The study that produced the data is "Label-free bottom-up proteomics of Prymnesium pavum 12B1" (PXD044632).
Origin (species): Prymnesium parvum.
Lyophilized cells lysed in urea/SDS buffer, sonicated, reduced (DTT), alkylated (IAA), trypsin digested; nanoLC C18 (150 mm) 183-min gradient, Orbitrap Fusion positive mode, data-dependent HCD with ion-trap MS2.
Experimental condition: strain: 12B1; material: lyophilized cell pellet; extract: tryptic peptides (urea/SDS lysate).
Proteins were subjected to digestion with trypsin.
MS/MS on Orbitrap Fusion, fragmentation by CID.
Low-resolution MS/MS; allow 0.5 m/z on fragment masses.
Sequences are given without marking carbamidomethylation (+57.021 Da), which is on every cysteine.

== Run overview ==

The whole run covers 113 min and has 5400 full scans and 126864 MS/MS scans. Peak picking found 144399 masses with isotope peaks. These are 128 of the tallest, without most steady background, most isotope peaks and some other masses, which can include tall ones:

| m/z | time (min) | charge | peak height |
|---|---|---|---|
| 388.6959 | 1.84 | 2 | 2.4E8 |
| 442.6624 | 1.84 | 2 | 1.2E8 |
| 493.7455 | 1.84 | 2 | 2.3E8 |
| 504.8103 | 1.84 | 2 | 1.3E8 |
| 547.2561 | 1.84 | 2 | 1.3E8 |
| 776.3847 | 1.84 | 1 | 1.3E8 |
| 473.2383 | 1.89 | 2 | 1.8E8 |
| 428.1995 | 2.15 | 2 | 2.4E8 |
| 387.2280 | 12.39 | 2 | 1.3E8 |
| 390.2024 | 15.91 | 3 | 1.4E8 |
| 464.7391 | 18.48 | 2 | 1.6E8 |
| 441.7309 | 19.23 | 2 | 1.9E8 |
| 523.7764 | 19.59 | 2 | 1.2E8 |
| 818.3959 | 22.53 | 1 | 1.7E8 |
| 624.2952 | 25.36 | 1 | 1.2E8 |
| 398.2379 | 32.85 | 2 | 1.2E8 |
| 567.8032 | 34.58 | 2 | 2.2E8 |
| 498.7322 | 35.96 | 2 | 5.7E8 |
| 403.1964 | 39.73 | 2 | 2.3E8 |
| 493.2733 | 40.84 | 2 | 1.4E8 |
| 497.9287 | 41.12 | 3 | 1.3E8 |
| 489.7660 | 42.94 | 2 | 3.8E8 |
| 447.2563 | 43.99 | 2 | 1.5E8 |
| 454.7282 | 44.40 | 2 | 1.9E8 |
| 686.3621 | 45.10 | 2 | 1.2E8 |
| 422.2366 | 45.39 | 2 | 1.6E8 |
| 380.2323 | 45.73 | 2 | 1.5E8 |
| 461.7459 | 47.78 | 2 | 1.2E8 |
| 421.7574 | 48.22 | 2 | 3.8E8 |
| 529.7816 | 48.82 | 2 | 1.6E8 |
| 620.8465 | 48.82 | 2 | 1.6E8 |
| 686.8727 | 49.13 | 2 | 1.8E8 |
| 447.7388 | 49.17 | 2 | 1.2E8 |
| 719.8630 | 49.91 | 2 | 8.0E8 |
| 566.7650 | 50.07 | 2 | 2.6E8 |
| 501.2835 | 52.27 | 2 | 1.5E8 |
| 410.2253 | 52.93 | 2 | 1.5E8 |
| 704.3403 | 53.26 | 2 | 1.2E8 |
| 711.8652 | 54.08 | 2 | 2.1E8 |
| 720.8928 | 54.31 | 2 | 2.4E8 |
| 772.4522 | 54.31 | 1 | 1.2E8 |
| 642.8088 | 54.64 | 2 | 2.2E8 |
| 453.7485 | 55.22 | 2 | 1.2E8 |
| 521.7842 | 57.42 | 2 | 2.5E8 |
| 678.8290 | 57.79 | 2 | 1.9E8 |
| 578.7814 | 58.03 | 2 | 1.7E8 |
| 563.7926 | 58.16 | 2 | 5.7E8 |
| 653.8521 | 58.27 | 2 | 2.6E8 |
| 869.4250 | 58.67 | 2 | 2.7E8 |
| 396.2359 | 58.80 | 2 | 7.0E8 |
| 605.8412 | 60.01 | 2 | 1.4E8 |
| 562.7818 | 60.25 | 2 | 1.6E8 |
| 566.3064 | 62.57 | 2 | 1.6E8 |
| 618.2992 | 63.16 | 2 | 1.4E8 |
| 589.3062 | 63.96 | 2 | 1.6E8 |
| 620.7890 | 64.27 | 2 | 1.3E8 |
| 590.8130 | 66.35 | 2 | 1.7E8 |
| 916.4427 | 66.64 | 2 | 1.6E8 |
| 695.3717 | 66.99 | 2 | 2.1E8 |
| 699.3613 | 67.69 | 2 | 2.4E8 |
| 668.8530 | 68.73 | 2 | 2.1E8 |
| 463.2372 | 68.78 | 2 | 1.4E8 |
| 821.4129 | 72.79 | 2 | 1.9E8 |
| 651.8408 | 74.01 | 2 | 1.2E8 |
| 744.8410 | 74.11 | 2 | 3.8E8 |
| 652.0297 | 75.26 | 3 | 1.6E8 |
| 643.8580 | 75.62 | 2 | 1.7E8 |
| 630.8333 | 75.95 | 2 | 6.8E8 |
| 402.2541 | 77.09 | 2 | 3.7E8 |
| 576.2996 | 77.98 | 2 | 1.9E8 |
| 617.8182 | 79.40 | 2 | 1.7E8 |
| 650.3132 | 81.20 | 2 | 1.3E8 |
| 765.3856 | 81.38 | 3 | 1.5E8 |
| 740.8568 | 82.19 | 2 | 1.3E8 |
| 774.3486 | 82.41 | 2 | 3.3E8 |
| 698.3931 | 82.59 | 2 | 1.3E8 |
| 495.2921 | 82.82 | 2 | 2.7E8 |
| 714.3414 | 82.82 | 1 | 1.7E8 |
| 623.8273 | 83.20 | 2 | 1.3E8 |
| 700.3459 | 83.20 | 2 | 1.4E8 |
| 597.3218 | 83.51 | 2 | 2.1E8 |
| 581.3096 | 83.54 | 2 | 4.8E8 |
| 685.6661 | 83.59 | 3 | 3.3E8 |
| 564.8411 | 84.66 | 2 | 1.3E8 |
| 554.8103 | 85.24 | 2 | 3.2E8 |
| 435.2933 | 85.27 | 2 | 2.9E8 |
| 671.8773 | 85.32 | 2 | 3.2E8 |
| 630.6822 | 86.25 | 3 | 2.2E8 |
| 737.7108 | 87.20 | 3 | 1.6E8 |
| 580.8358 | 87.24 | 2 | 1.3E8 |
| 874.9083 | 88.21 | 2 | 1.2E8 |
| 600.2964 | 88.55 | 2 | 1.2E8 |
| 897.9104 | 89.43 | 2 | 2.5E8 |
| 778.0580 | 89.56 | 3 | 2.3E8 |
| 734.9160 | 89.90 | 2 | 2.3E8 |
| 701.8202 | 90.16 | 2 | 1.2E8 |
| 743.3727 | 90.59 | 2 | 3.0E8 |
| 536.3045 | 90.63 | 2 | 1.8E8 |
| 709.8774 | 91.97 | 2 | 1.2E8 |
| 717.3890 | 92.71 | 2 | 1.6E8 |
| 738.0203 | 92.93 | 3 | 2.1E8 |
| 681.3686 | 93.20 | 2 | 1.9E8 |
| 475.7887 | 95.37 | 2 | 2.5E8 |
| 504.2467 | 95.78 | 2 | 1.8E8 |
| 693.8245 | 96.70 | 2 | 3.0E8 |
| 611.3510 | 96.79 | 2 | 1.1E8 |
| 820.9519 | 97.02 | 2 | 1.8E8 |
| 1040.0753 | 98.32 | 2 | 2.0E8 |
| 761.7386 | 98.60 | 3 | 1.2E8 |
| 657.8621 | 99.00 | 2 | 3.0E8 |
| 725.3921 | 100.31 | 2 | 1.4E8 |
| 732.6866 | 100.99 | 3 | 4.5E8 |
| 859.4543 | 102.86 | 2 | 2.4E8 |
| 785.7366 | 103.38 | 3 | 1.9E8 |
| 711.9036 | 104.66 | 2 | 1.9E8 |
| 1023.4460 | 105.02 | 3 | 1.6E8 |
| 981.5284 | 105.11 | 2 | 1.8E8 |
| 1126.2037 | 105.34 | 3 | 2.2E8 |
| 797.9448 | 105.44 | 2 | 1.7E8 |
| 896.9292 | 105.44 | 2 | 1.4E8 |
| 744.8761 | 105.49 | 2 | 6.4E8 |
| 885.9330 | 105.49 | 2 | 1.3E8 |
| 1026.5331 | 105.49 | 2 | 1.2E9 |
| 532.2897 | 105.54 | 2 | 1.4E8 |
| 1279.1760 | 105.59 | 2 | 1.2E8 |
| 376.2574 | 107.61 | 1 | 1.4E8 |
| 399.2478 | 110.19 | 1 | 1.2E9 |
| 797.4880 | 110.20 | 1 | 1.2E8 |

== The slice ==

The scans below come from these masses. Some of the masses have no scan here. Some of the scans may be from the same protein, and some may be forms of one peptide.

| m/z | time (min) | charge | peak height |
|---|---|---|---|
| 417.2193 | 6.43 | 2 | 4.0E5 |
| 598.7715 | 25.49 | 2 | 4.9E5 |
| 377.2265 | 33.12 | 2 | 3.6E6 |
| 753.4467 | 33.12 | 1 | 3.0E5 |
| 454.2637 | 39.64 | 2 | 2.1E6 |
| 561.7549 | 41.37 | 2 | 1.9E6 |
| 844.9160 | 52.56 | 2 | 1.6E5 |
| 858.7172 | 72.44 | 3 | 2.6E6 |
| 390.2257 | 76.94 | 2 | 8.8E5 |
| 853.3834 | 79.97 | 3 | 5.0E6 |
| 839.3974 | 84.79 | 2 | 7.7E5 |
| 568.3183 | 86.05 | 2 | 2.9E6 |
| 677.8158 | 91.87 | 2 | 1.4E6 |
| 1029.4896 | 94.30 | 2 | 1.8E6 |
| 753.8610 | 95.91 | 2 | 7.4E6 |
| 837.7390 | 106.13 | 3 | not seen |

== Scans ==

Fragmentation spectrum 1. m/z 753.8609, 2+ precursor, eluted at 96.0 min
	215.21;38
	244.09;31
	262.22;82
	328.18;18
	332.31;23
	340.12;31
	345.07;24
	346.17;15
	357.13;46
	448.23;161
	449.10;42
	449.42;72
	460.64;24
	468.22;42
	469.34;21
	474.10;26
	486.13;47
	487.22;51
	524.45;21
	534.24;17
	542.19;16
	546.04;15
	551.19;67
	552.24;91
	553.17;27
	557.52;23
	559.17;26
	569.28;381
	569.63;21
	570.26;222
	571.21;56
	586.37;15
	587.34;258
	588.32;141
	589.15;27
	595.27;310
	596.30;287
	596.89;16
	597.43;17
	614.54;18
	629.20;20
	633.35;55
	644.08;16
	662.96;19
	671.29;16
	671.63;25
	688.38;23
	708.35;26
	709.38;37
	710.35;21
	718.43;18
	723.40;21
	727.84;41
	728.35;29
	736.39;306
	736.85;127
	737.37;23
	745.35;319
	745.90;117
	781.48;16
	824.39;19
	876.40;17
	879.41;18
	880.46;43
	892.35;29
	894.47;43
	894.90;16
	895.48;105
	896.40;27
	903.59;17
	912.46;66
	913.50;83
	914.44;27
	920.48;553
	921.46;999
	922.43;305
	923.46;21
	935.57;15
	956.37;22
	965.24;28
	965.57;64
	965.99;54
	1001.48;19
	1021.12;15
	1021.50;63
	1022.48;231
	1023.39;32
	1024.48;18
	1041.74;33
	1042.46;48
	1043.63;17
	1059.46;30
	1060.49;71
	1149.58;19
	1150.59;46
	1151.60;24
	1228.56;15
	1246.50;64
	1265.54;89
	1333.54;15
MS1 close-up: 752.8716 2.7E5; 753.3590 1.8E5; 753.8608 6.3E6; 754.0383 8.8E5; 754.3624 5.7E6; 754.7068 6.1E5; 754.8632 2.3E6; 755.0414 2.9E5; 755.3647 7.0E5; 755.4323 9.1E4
Best match: EIDQTPDIFWSR
Reliability: 0.99
Source protein: Uncharacterized protein (AB1Y20_018303, A0AB34JRV2)
What each peak is: 215.21 a2, 244.09 y2-H2O, 262.22 y2, 340.12 b3-H2O, 448.23 y3, 449.10 y3 13C, 468.22 b4-H2O, 486.13 b4, 569.28 b5-H2O, 587.34 b5, 595.27 y4, 708.35 y5, 745.35 precursor-H2O^2, 894.47 b8-H2O, 895.48 b8-NH3, 896.40 b8-NH3 13C, 912.46 b8, 920.48 y7, 1021.50 y8, 1042.46 b9-NH3, 1043.63 b9-NH3 13C, 1059.46 b9

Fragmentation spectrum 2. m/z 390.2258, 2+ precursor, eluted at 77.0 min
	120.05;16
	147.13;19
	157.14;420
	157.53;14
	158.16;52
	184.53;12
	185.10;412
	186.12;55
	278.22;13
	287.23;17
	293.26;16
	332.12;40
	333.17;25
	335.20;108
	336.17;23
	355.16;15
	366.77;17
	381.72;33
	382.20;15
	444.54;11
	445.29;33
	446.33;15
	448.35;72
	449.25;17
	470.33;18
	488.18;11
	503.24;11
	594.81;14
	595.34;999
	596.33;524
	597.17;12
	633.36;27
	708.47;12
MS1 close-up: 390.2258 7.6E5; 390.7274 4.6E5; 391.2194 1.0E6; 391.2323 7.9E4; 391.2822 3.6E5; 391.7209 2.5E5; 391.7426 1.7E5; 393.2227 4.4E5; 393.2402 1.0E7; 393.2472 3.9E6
Best match: ALFLGMK
Reliability: 0.99
Source protein: Uncharacterized protein (AB1Y20_012278, A0AB34IP03)
What each peak is: 147.13 y1, 157.14 a2, 185.10 b2, 332.12 b3, 335.20 y3, 445.29 b4, 448.35 y4, 449.25 y4 13C, 595.34 y5, 596.33 y5 13C, 633.36 b6

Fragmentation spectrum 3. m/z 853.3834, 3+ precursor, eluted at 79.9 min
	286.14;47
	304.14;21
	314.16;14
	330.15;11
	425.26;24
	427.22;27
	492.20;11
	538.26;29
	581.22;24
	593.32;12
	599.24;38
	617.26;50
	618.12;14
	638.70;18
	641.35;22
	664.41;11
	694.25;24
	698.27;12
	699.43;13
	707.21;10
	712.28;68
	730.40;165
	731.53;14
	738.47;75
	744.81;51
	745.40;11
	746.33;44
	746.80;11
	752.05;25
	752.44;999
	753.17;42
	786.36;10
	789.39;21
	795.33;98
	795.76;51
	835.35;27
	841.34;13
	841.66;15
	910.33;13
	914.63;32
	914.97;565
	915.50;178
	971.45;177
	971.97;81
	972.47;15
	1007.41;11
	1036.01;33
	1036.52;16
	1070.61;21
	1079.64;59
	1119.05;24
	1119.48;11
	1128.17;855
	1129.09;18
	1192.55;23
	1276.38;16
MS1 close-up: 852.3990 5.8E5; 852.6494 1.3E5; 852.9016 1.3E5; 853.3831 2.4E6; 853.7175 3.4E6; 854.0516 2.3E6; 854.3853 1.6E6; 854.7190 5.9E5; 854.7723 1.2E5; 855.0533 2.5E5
Best match: SSEPSELPSGVIVHNDDMATGMER
Reliability: 0.99
Source protein: Uncharacterized protein (AB1Y20_018303, A0AB34JRV2)
What each peak is: 599.24 b6-H2O, 617.26 b6, 618.12 b6 13C, 712.28 b7-H2O, 730.40 b7, 731.53 b7 13C, 744.81 y13^2, 752.44 y21^3, 795.33 y7, 914.97 y17^2, 971.45 b10, 1036.01 y19^2, 1079.64 y20^2, 1128.17 y21^2 or b22^2

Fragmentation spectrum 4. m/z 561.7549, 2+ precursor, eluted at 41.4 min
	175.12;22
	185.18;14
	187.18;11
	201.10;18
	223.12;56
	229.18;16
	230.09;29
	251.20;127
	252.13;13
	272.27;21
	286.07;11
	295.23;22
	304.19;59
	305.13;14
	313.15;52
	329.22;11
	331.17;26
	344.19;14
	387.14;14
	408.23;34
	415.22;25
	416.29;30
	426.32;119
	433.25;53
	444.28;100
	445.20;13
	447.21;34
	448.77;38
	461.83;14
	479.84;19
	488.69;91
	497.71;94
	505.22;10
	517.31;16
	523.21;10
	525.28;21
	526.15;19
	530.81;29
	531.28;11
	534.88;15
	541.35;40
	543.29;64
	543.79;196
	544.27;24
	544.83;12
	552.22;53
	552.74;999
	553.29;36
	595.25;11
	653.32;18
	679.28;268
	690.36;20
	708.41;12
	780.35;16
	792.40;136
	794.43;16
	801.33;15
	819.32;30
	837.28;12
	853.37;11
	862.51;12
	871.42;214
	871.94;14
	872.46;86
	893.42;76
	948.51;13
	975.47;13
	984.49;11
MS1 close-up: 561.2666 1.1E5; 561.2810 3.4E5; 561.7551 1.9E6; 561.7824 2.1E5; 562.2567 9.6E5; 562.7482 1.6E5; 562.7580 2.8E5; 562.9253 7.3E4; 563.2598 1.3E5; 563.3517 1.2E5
Best match: AGTTLDMEER
Reliability: 0.99
Source protein: Uncharacterized protein (AB1Y20_012278, A0AB34IP03)
What each peak is: 175.12 y1, 230.09 b3, 304.19 y2, 313.15 b4-H2O, 331.17 b4, 415.22 y3-H2O, 426.32 b5-H2O, 433.25 y3, 444.28 b5, 445.20 b5 13C, 447.21 y7^2, 488.69 y8-H2O^2, 497.71 y8^2, 541.35 b6-H2O, 552.74 precursor-H2O^2, 679.28 y5, 690.36 b7, 792.40 y6, 819.32 b8, 893.42 y7

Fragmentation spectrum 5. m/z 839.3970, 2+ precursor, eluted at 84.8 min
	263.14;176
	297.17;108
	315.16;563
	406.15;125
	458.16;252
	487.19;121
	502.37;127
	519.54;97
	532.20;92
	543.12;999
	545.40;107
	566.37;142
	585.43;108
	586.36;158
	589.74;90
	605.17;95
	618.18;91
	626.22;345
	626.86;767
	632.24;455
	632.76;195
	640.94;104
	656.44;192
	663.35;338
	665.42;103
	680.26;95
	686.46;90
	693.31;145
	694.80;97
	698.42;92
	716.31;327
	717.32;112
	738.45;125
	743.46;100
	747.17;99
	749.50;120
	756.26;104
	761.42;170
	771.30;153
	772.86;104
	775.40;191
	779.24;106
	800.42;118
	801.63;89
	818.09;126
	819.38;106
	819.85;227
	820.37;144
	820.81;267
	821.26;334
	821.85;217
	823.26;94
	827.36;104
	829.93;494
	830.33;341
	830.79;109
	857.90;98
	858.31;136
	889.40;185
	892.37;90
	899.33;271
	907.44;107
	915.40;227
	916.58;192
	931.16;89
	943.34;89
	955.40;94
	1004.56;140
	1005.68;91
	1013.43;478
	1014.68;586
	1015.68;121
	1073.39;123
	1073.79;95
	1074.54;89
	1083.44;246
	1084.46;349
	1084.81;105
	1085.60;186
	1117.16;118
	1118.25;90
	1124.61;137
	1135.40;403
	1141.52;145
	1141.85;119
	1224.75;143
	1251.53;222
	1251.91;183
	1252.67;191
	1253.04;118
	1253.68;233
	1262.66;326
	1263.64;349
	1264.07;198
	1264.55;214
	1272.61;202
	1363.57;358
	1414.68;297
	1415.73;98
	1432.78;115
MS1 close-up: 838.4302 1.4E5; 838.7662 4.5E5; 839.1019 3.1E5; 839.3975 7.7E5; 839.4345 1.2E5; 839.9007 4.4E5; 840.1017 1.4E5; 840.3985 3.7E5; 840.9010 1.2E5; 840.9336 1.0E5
Best match: EYLMQNGADLPMPAK
Reliability: 0.99
Source protein: Inosine triphosphate pyrophosphatase (AB1Y20_000630, A0AB34K9L4)
What each peak is: 315.16 y3, 406.15 b3, 543.12 y5, 656.44 y6, 693.31 y13^2, 771.30 y7, 779.24 b6, 829.93 precursor-H2O^2, 889.40 b8-H2O, 899.33 y9, 1013.43 y10, 1135.40 b10, 1141.52 y11, 1272.61 y12, 1363.57 b12

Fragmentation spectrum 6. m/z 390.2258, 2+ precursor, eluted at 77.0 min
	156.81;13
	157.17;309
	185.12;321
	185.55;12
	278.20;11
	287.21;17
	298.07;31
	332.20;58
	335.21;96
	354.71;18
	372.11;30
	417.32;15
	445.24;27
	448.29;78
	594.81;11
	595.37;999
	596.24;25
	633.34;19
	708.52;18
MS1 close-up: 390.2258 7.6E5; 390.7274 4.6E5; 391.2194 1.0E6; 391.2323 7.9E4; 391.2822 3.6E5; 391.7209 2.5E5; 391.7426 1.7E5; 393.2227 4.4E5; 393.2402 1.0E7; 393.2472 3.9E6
Same precursor as scan 2 and at about the same time. Recurring here: scan 2's b2, b3, b4, b6, y3, y4 and y5.
Best match: ALFLGMK
Reliability: 0.99
Source protein: Uncharacterized protein (AB1Y20_012278, A0AB34IP03)
What each peak is: 157.17 a2, 185.12 b2, 278.20 y2, 298.07 y5^2, 332.20 b3, 335.21 y3, 445.24 b4, 448.29 y4, 595.37 y5, 596.24 y5 13C, 633.34 b6

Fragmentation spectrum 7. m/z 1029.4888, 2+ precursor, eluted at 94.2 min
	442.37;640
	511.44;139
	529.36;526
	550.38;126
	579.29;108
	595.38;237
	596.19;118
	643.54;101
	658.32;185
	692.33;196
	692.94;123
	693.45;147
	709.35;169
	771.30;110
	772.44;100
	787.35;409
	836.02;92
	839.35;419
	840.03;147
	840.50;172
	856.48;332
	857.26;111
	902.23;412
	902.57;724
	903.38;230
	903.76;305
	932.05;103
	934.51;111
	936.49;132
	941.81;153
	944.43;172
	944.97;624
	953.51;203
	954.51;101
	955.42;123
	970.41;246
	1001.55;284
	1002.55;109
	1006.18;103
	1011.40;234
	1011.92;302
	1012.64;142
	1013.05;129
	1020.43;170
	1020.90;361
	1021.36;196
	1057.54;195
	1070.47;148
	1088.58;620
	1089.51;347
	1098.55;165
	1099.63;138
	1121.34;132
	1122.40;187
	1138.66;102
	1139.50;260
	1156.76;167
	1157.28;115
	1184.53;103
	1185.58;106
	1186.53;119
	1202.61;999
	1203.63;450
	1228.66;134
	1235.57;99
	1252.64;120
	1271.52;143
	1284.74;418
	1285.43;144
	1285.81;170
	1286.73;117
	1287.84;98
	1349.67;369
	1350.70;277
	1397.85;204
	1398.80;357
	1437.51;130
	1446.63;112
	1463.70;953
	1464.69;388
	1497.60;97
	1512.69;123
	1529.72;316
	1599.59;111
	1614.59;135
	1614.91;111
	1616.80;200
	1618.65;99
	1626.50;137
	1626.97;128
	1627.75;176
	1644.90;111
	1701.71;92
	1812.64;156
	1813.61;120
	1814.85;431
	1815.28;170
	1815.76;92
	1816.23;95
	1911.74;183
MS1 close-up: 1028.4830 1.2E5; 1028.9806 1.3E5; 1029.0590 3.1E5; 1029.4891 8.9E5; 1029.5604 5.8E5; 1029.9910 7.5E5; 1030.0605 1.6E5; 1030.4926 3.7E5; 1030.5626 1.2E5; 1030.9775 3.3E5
Best match: AVFNYNFNSVDEESPVVK
Reliability: 0.99
Source protein: Uncharacterized protein (AB1Y20_012278, A0AB34IP03)
What each peak is: 442.37 y4, 529.36 y5, 595.38 b5, 596.19 b5 13C, 658.32 y6, 692.33 b6-NH3, 709.35 b6, 787.35 y7, 839.35 b7-NH3, 856.48 b7, 902.57 y8, 903.38 y8 13C, 944.43 y16^2, 953.51 b8-NH3, 954.51 b8-NH3 13C, 970.41 b8, 1001.55 y9, 1002.55 y9 13C, 1020.90 precursor-H2O^2, 1057.54 b9, 1088.58 y10, 1089.51 y10 13C, 1138.66 b10-H2O, 1139.50 b10-NH3, 1185.58 y11-NH3, 1202.61 y11, 1203.63 y11 13C, 1271.52 b11, 1349.67 y12, 1350.70 y12 13C, 1463.70 y13, 1464.69 y13 13C, 1512.69 b13-NH3, 1529.72 b13, 1616.80 b14

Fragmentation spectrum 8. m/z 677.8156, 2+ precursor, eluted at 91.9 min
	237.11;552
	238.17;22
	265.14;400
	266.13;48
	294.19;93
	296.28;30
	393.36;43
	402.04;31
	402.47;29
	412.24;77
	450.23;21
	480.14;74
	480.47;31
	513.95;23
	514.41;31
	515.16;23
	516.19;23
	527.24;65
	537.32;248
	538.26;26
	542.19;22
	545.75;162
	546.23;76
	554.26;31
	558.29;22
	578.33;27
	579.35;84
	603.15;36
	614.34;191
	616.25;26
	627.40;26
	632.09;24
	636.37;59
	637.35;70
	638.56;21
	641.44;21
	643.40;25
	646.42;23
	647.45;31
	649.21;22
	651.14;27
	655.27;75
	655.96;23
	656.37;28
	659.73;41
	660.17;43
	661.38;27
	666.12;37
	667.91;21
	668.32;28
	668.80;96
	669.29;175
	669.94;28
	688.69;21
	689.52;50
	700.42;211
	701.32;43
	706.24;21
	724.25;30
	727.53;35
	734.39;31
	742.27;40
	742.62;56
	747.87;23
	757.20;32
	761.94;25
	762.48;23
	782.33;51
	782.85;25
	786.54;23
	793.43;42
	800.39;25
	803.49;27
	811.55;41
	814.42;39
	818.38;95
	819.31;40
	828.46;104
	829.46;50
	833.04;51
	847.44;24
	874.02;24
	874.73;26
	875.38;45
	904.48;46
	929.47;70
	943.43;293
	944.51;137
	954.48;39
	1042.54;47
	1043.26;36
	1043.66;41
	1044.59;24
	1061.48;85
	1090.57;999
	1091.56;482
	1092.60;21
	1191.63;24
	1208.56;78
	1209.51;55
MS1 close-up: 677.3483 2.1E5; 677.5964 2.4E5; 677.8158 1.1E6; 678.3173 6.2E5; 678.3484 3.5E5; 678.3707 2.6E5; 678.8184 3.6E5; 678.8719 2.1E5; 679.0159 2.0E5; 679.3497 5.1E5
Best match: TYFDQYGSVFK
Reliability: 0.99
Source protein: Uncharacterized protein (AB1Y20_012278, A0AB34IP03)
What each peak is: 237.11 a2, 265.14 b2, 294.19 y2, 393.36 y3, 412.24 b3, 527.24 b4, 537.32 y5, 538.26 y5 13C, 545.75 y9^2, 637.35 b5-H2O, 655.27 b5, 668.80 precursor-H2O^2, 700.42 y6, 701.32 y6 13C, 800.39 b6-H2O, 818.38 b6, 819.31 b6 13C, 828.46 y7, 829.46 y7 13C, 875.38 b7, 943.43 y8, 944.51 y8 13C, 1061.48 b9, 1090.57 y9, 1091.56 y9 13C, 1208.56 b10, 1209.51 b10 13C

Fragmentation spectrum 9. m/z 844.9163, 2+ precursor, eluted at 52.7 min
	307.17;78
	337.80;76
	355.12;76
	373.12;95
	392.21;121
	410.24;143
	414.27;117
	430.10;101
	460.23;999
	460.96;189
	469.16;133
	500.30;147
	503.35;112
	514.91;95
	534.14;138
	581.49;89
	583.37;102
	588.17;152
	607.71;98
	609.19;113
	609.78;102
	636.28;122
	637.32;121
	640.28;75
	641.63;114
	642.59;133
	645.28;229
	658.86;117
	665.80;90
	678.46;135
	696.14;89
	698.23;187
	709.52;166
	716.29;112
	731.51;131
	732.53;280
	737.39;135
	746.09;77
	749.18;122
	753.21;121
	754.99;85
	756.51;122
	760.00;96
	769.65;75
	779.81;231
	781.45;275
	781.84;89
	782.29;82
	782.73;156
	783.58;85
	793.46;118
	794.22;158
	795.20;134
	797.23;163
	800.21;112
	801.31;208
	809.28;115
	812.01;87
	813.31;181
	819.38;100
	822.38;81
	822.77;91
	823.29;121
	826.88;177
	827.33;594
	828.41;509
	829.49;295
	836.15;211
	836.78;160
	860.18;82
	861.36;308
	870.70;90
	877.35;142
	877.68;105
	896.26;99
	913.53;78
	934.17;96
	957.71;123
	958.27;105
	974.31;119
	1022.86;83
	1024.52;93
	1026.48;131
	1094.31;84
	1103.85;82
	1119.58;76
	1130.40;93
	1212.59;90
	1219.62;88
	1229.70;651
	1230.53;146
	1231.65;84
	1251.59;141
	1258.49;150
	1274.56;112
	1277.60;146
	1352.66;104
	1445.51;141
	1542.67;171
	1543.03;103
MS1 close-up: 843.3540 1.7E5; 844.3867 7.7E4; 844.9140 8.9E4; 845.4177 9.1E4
Best match: VAELSSQIESGQPSEK
Reliability: 0.99
Source protein: GRIP domain-containing protein (AB1Y20_013223, A0AB34IKW1)
What each peak is: 460.23 y4, 500.30 b5, 588.17 y5, 645.28 y6, 698.23 b7-NH3, 760.00 y14^2, 836.15 precursor-H2O^2, 861.36 y8, 974.31 y9, 1026.48 b10-H2O, 1229.70 b12, 1230.53 b12 13C, 1542.67 b15

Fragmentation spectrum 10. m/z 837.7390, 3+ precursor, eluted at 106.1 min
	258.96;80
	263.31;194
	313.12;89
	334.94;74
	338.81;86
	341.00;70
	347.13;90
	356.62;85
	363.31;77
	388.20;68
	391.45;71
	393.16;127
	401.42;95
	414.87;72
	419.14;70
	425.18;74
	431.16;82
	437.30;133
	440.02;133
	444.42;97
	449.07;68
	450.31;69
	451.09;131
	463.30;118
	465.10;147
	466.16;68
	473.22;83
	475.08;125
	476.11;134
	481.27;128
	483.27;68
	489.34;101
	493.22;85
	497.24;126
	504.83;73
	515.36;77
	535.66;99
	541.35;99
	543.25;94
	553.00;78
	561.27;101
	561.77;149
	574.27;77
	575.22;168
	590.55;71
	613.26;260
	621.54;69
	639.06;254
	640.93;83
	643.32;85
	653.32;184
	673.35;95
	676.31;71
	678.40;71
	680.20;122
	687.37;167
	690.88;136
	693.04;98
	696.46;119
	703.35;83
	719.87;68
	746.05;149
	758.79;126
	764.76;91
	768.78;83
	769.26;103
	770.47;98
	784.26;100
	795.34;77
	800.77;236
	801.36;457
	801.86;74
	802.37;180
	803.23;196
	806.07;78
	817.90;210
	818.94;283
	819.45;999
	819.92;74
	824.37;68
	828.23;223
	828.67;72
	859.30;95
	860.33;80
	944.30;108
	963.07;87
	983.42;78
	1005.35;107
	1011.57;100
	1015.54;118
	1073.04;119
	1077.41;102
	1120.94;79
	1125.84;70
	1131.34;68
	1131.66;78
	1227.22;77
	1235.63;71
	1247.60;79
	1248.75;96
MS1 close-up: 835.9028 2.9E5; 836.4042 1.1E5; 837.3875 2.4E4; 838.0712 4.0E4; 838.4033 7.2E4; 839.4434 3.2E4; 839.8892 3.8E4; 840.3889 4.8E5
Best match: no confident match

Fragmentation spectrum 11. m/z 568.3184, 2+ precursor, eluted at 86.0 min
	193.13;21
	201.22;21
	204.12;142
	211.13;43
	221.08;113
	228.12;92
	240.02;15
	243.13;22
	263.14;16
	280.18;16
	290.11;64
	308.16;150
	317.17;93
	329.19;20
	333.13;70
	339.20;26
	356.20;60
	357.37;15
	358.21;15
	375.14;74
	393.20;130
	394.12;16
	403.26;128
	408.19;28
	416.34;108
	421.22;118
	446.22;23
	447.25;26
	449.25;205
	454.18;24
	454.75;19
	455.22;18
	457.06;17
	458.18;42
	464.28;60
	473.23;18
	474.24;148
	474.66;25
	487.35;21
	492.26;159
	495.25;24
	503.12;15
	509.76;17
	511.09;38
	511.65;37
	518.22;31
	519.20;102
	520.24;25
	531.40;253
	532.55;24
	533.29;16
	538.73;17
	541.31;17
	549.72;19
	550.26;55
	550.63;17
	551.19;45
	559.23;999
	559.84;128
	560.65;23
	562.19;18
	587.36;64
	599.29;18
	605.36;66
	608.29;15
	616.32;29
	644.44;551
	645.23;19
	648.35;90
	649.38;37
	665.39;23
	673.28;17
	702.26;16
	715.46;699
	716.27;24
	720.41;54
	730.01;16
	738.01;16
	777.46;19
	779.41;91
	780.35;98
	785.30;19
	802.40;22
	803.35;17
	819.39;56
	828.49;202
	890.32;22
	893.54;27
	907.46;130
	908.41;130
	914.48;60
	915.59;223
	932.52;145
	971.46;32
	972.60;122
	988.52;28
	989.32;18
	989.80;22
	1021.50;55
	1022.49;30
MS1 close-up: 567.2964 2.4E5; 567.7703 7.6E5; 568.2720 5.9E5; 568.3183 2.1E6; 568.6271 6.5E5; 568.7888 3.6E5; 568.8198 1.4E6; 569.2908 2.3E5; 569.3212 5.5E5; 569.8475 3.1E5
Best match: YGSLALDVIGK
Reliability: 0.99
Source protein: Uncharacterized protein (AB1Y20_012278, A0AB34IP03)
What each peak is: 193.13 a2, 204.12 y2, 221.08 b2, 290.11 b3-H2O, 308.16 b3, 317.17 y3, 393.20 a4, 403.26 b4-H2O, 416.34 y4, 421.22 b4, 449.25 y9-H2O^2, 464.28 a5, 474.24 b5-H2O, 492.26 b5, 531.40 y5, 532.55 y5 13C, 559.23 precursor-H2O^2, 587.36 b6-H2O, 605.36 b6, 644.44 y6, 715.46 y7, 716.27 y7 13C, 720.41 b7, 819.39 b8, 828.49 y8, 914.48 b9-H2O, 915.59 y9, 932.52 b9, 971.46 b10-H2O, 972.60 y10

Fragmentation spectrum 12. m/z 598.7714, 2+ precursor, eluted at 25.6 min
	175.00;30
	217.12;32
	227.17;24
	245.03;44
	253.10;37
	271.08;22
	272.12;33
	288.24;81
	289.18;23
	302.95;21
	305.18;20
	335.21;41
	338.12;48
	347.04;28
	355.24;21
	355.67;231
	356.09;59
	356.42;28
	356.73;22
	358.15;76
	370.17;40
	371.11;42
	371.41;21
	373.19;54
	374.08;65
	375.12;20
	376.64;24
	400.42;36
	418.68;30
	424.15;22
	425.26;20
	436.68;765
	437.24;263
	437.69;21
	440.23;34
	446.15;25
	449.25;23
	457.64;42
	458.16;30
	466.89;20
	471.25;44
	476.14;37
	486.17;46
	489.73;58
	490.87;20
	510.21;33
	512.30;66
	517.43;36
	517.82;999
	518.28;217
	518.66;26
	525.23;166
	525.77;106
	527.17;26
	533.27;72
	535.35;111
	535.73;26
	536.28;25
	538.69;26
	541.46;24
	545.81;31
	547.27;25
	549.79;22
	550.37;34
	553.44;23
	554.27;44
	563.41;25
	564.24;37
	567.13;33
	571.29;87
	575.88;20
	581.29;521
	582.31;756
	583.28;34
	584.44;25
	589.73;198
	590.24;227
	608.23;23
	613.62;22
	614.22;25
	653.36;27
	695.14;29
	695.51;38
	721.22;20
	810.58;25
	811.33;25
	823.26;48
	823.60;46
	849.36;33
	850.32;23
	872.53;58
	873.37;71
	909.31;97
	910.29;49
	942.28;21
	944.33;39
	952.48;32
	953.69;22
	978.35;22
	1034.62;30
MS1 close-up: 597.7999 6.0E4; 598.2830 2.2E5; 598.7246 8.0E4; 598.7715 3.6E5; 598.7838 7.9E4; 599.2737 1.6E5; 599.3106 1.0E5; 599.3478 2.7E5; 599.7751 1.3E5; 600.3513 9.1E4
Best match: FPEGASSSEASK
Reliability: 0.90
Source protein: Uncharacterized protein (AB1Y20_012278, A0AB34IP03)
What each peak is: 227.17 b2-H2O, 288.24 y3-NH3, 305.18 y3, 356.09 b3-H2O, 374.08 b3, 375.12 b3 13C, 525.23 y11^2, 571.29 b6-H2O, 589.73 precursor-H2O^2, 608.23 y6, 952.48 y10

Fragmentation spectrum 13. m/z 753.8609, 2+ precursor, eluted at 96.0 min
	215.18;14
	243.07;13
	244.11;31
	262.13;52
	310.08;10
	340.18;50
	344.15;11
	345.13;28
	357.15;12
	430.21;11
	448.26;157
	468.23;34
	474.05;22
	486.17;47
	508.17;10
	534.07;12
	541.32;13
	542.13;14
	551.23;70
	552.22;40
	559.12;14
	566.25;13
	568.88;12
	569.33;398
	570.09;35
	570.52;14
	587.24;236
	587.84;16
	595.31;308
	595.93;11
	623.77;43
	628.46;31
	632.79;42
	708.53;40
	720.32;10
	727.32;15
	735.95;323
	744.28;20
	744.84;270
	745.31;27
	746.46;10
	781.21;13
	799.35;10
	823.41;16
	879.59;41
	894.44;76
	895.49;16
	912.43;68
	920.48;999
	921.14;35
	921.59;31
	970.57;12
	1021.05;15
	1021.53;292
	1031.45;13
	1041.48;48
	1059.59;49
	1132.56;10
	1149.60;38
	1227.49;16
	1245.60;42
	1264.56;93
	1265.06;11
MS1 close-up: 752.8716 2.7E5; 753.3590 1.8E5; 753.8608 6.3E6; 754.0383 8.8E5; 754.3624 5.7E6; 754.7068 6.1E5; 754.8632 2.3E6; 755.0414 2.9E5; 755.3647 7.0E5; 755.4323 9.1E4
Same precursor as scan 1 and at about the same time. The peaks in common include scan 1's b8, b9, y2, y3, y4, y5, y7 and y8.
Best match: EIDQTPDIFWSR
Reliability: 0.99
Source protein: Uncharacterized protein (AB1Y20_018303, A0AB34JRV2)
What each peak is: 244.11 y2-H2O, 262.13 y2, 340.18 b3-H2O, 448.26 y3, 468.23 b4-H2O, 486.17 b4, 569.33 b5-H2O, 587.24 b5, 595.31 y4, 632.79 y10^2, 708.53 y5, 744.84 precursor-H2O^2, 799.35 b7, 894.44 b8-H2O, 912.43 b8, 920.48 y7, 1021.53 y8, 1041.48 b9-H2O, 1059.59 b9, 1149.60 y9, 1245.60 b10, 1264.56 y10

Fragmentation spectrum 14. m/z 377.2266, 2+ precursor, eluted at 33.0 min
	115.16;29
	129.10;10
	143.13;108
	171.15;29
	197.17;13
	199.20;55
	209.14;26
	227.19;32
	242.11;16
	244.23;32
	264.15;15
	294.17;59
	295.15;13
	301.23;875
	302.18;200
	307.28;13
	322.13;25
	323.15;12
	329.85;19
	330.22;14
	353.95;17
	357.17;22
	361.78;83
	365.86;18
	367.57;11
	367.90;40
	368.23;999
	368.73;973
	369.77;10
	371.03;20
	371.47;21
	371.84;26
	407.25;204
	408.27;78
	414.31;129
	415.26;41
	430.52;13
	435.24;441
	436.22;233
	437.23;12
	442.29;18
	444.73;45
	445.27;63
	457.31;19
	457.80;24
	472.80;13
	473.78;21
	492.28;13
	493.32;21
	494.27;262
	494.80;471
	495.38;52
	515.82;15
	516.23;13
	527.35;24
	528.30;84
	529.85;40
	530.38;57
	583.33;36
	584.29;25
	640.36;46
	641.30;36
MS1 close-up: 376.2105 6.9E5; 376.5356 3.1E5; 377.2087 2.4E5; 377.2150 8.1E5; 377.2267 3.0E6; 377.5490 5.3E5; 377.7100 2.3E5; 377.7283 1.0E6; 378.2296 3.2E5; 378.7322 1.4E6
Best match: EPIIGPK
Reliability: 0.95
Source protein: Uncharacterized protein (AB1Y20_018303, A0AB34JRV2)
What each peak is: 199.20 a2, 209.14 b2-H2O, 244.23 y2, 301.23 y3, 322.13 b3-H2O, 368.23 precursor-H2O^2, 414.31 y4, 415.26 y4 13C, 435.24 b4-H2O, 527.35 y5

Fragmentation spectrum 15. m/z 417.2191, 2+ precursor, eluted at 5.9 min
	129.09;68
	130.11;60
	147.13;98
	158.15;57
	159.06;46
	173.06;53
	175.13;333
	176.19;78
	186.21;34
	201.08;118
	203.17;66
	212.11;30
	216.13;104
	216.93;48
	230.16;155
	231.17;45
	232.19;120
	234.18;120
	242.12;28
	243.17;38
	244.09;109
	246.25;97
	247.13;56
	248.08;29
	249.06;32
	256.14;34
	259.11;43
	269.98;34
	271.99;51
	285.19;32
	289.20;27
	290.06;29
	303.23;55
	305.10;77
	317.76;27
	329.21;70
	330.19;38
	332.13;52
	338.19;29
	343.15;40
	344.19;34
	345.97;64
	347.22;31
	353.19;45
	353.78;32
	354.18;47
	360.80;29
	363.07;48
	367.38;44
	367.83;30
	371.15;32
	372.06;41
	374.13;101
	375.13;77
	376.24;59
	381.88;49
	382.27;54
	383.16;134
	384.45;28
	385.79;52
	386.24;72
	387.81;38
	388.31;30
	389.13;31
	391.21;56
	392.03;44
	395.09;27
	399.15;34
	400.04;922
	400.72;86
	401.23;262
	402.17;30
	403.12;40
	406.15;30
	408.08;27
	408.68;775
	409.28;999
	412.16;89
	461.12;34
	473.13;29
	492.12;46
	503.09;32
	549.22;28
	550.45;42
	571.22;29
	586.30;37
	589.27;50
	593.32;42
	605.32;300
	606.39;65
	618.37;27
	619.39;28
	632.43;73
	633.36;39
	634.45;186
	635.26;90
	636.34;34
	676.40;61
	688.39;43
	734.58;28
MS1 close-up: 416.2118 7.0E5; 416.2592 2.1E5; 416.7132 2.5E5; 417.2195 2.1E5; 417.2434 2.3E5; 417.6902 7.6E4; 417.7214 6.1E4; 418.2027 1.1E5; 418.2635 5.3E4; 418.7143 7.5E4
Best match: no reliable match

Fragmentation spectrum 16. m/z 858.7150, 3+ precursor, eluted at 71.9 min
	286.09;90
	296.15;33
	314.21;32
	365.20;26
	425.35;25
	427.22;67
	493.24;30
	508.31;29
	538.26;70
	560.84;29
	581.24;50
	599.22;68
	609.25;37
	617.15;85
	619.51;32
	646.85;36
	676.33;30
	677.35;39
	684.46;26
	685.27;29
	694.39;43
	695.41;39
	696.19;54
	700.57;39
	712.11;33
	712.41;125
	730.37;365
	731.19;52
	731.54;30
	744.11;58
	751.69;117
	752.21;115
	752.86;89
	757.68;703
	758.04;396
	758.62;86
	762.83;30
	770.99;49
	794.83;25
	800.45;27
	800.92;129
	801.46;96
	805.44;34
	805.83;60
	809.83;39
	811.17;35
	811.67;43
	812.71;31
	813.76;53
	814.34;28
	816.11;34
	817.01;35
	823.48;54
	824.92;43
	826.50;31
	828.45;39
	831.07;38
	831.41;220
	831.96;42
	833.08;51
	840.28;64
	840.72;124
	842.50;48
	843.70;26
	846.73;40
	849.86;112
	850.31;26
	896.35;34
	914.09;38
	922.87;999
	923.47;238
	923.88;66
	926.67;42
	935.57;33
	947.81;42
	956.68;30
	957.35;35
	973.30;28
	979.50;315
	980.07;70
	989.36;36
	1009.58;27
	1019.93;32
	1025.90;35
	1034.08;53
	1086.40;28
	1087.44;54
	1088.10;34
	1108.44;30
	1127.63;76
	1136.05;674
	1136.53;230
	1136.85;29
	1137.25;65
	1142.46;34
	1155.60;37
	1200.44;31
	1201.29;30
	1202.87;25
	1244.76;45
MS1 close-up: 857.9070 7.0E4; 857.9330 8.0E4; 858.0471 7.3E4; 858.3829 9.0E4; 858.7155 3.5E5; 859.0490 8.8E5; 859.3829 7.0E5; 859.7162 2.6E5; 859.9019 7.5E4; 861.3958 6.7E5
Against scan 3, this peptide measures about 15.99 Da heavier. The peaks in common include scan 3's b6 and b7. Shifted by that mass, divided by the ion's charge: that scan's y17^2 to 922.87, y21^3 to 757.68.
Best match: SSEPSELPSGVIVHNDDMATGM(ox)ER
Reliability: 0.98
Source protein: Uncharacterized protein (AB1Y20_018303, A0AB34JRV2)
What each peak is: 286.09 b3-H2O or y2-H2O, 508.31 y4, 609.25 y5, 617.15 b6, 712.41 b7-H2O, 730.37 b7, 731.19 b7 13C, 757.68 y21^3, 800.92 y22^3, 922.87 y17^2, 979.50 y18^2, 1136.05 y21^2 or b22^2

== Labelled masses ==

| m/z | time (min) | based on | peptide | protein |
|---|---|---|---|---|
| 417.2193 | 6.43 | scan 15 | unlabelled | - |
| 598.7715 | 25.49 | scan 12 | FPEGASSSEASK | Uncharacterized protein (A0AB34IP03) |
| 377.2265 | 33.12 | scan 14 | EPIIGPK | Uncharacterized protein (A0AB34JRV2) |
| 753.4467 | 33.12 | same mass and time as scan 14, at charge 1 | EPIIGPK | Uncharacterized protein (A0AB34JRV2) |
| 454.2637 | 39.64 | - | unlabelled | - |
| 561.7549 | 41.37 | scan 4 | AGTTLDMEER | Uncharacterized protein (A0AB34IP03) |
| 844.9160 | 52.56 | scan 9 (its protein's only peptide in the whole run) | VAELSSQIESGQPSEK | GRIP domain-containing protein (A0AB34IKW1) (rests on one peptide) |
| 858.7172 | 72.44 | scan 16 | SSEPSELPSGVIVHNDDMATGM(ox)ER | Uncharacterized protein (A0AB34JRV2) |
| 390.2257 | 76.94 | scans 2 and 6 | ALFLGMK | Uncharacterized protein (A0AB34IP03) |
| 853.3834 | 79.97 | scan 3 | SSEPSELPSGVIVHNDDMATGMER | Uncharacterized protein (A0AB34JRV2) |
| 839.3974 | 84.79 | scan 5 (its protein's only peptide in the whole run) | EYLMQNGADLPMPAK | Inosine triphosphate pyrophosphatase (A0AB34K9L4) (rests on one peptide) |
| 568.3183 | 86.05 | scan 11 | YGSLALDVIGK | Uncharacterized protein (A0AB34IP03) |
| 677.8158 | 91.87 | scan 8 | TYFDQYGSVFK | Uncharacterized protein (A0AB34IP03) |
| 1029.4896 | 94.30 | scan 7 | AVFNYNFNSVDEESPVVK | Uncharacterized protein (A0AB34IP03) |
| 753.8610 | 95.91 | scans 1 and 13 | EIDQTPDIFWSR | Uncharacterized protein (A0AB34JRV2) |
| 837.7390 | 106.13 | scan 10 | unlabelled | - |

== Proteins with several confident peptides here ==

- Scans 1, 3, 13, 14 and 16: 3 peptides of Uncharacterized protein (AB1Y20_018303, A0AB34JRV2). These scans cover residues 29-52 and 54-72 of its 123 residues.
- Scans 2, 4, 6, 7, 8, 11 and 12: 6 peptides of Uncharacterized protein (AB1Y20_012278, A0AB34IP03). These scans cover residues 155-172, 265-303 and 644-655 of its 660 residues.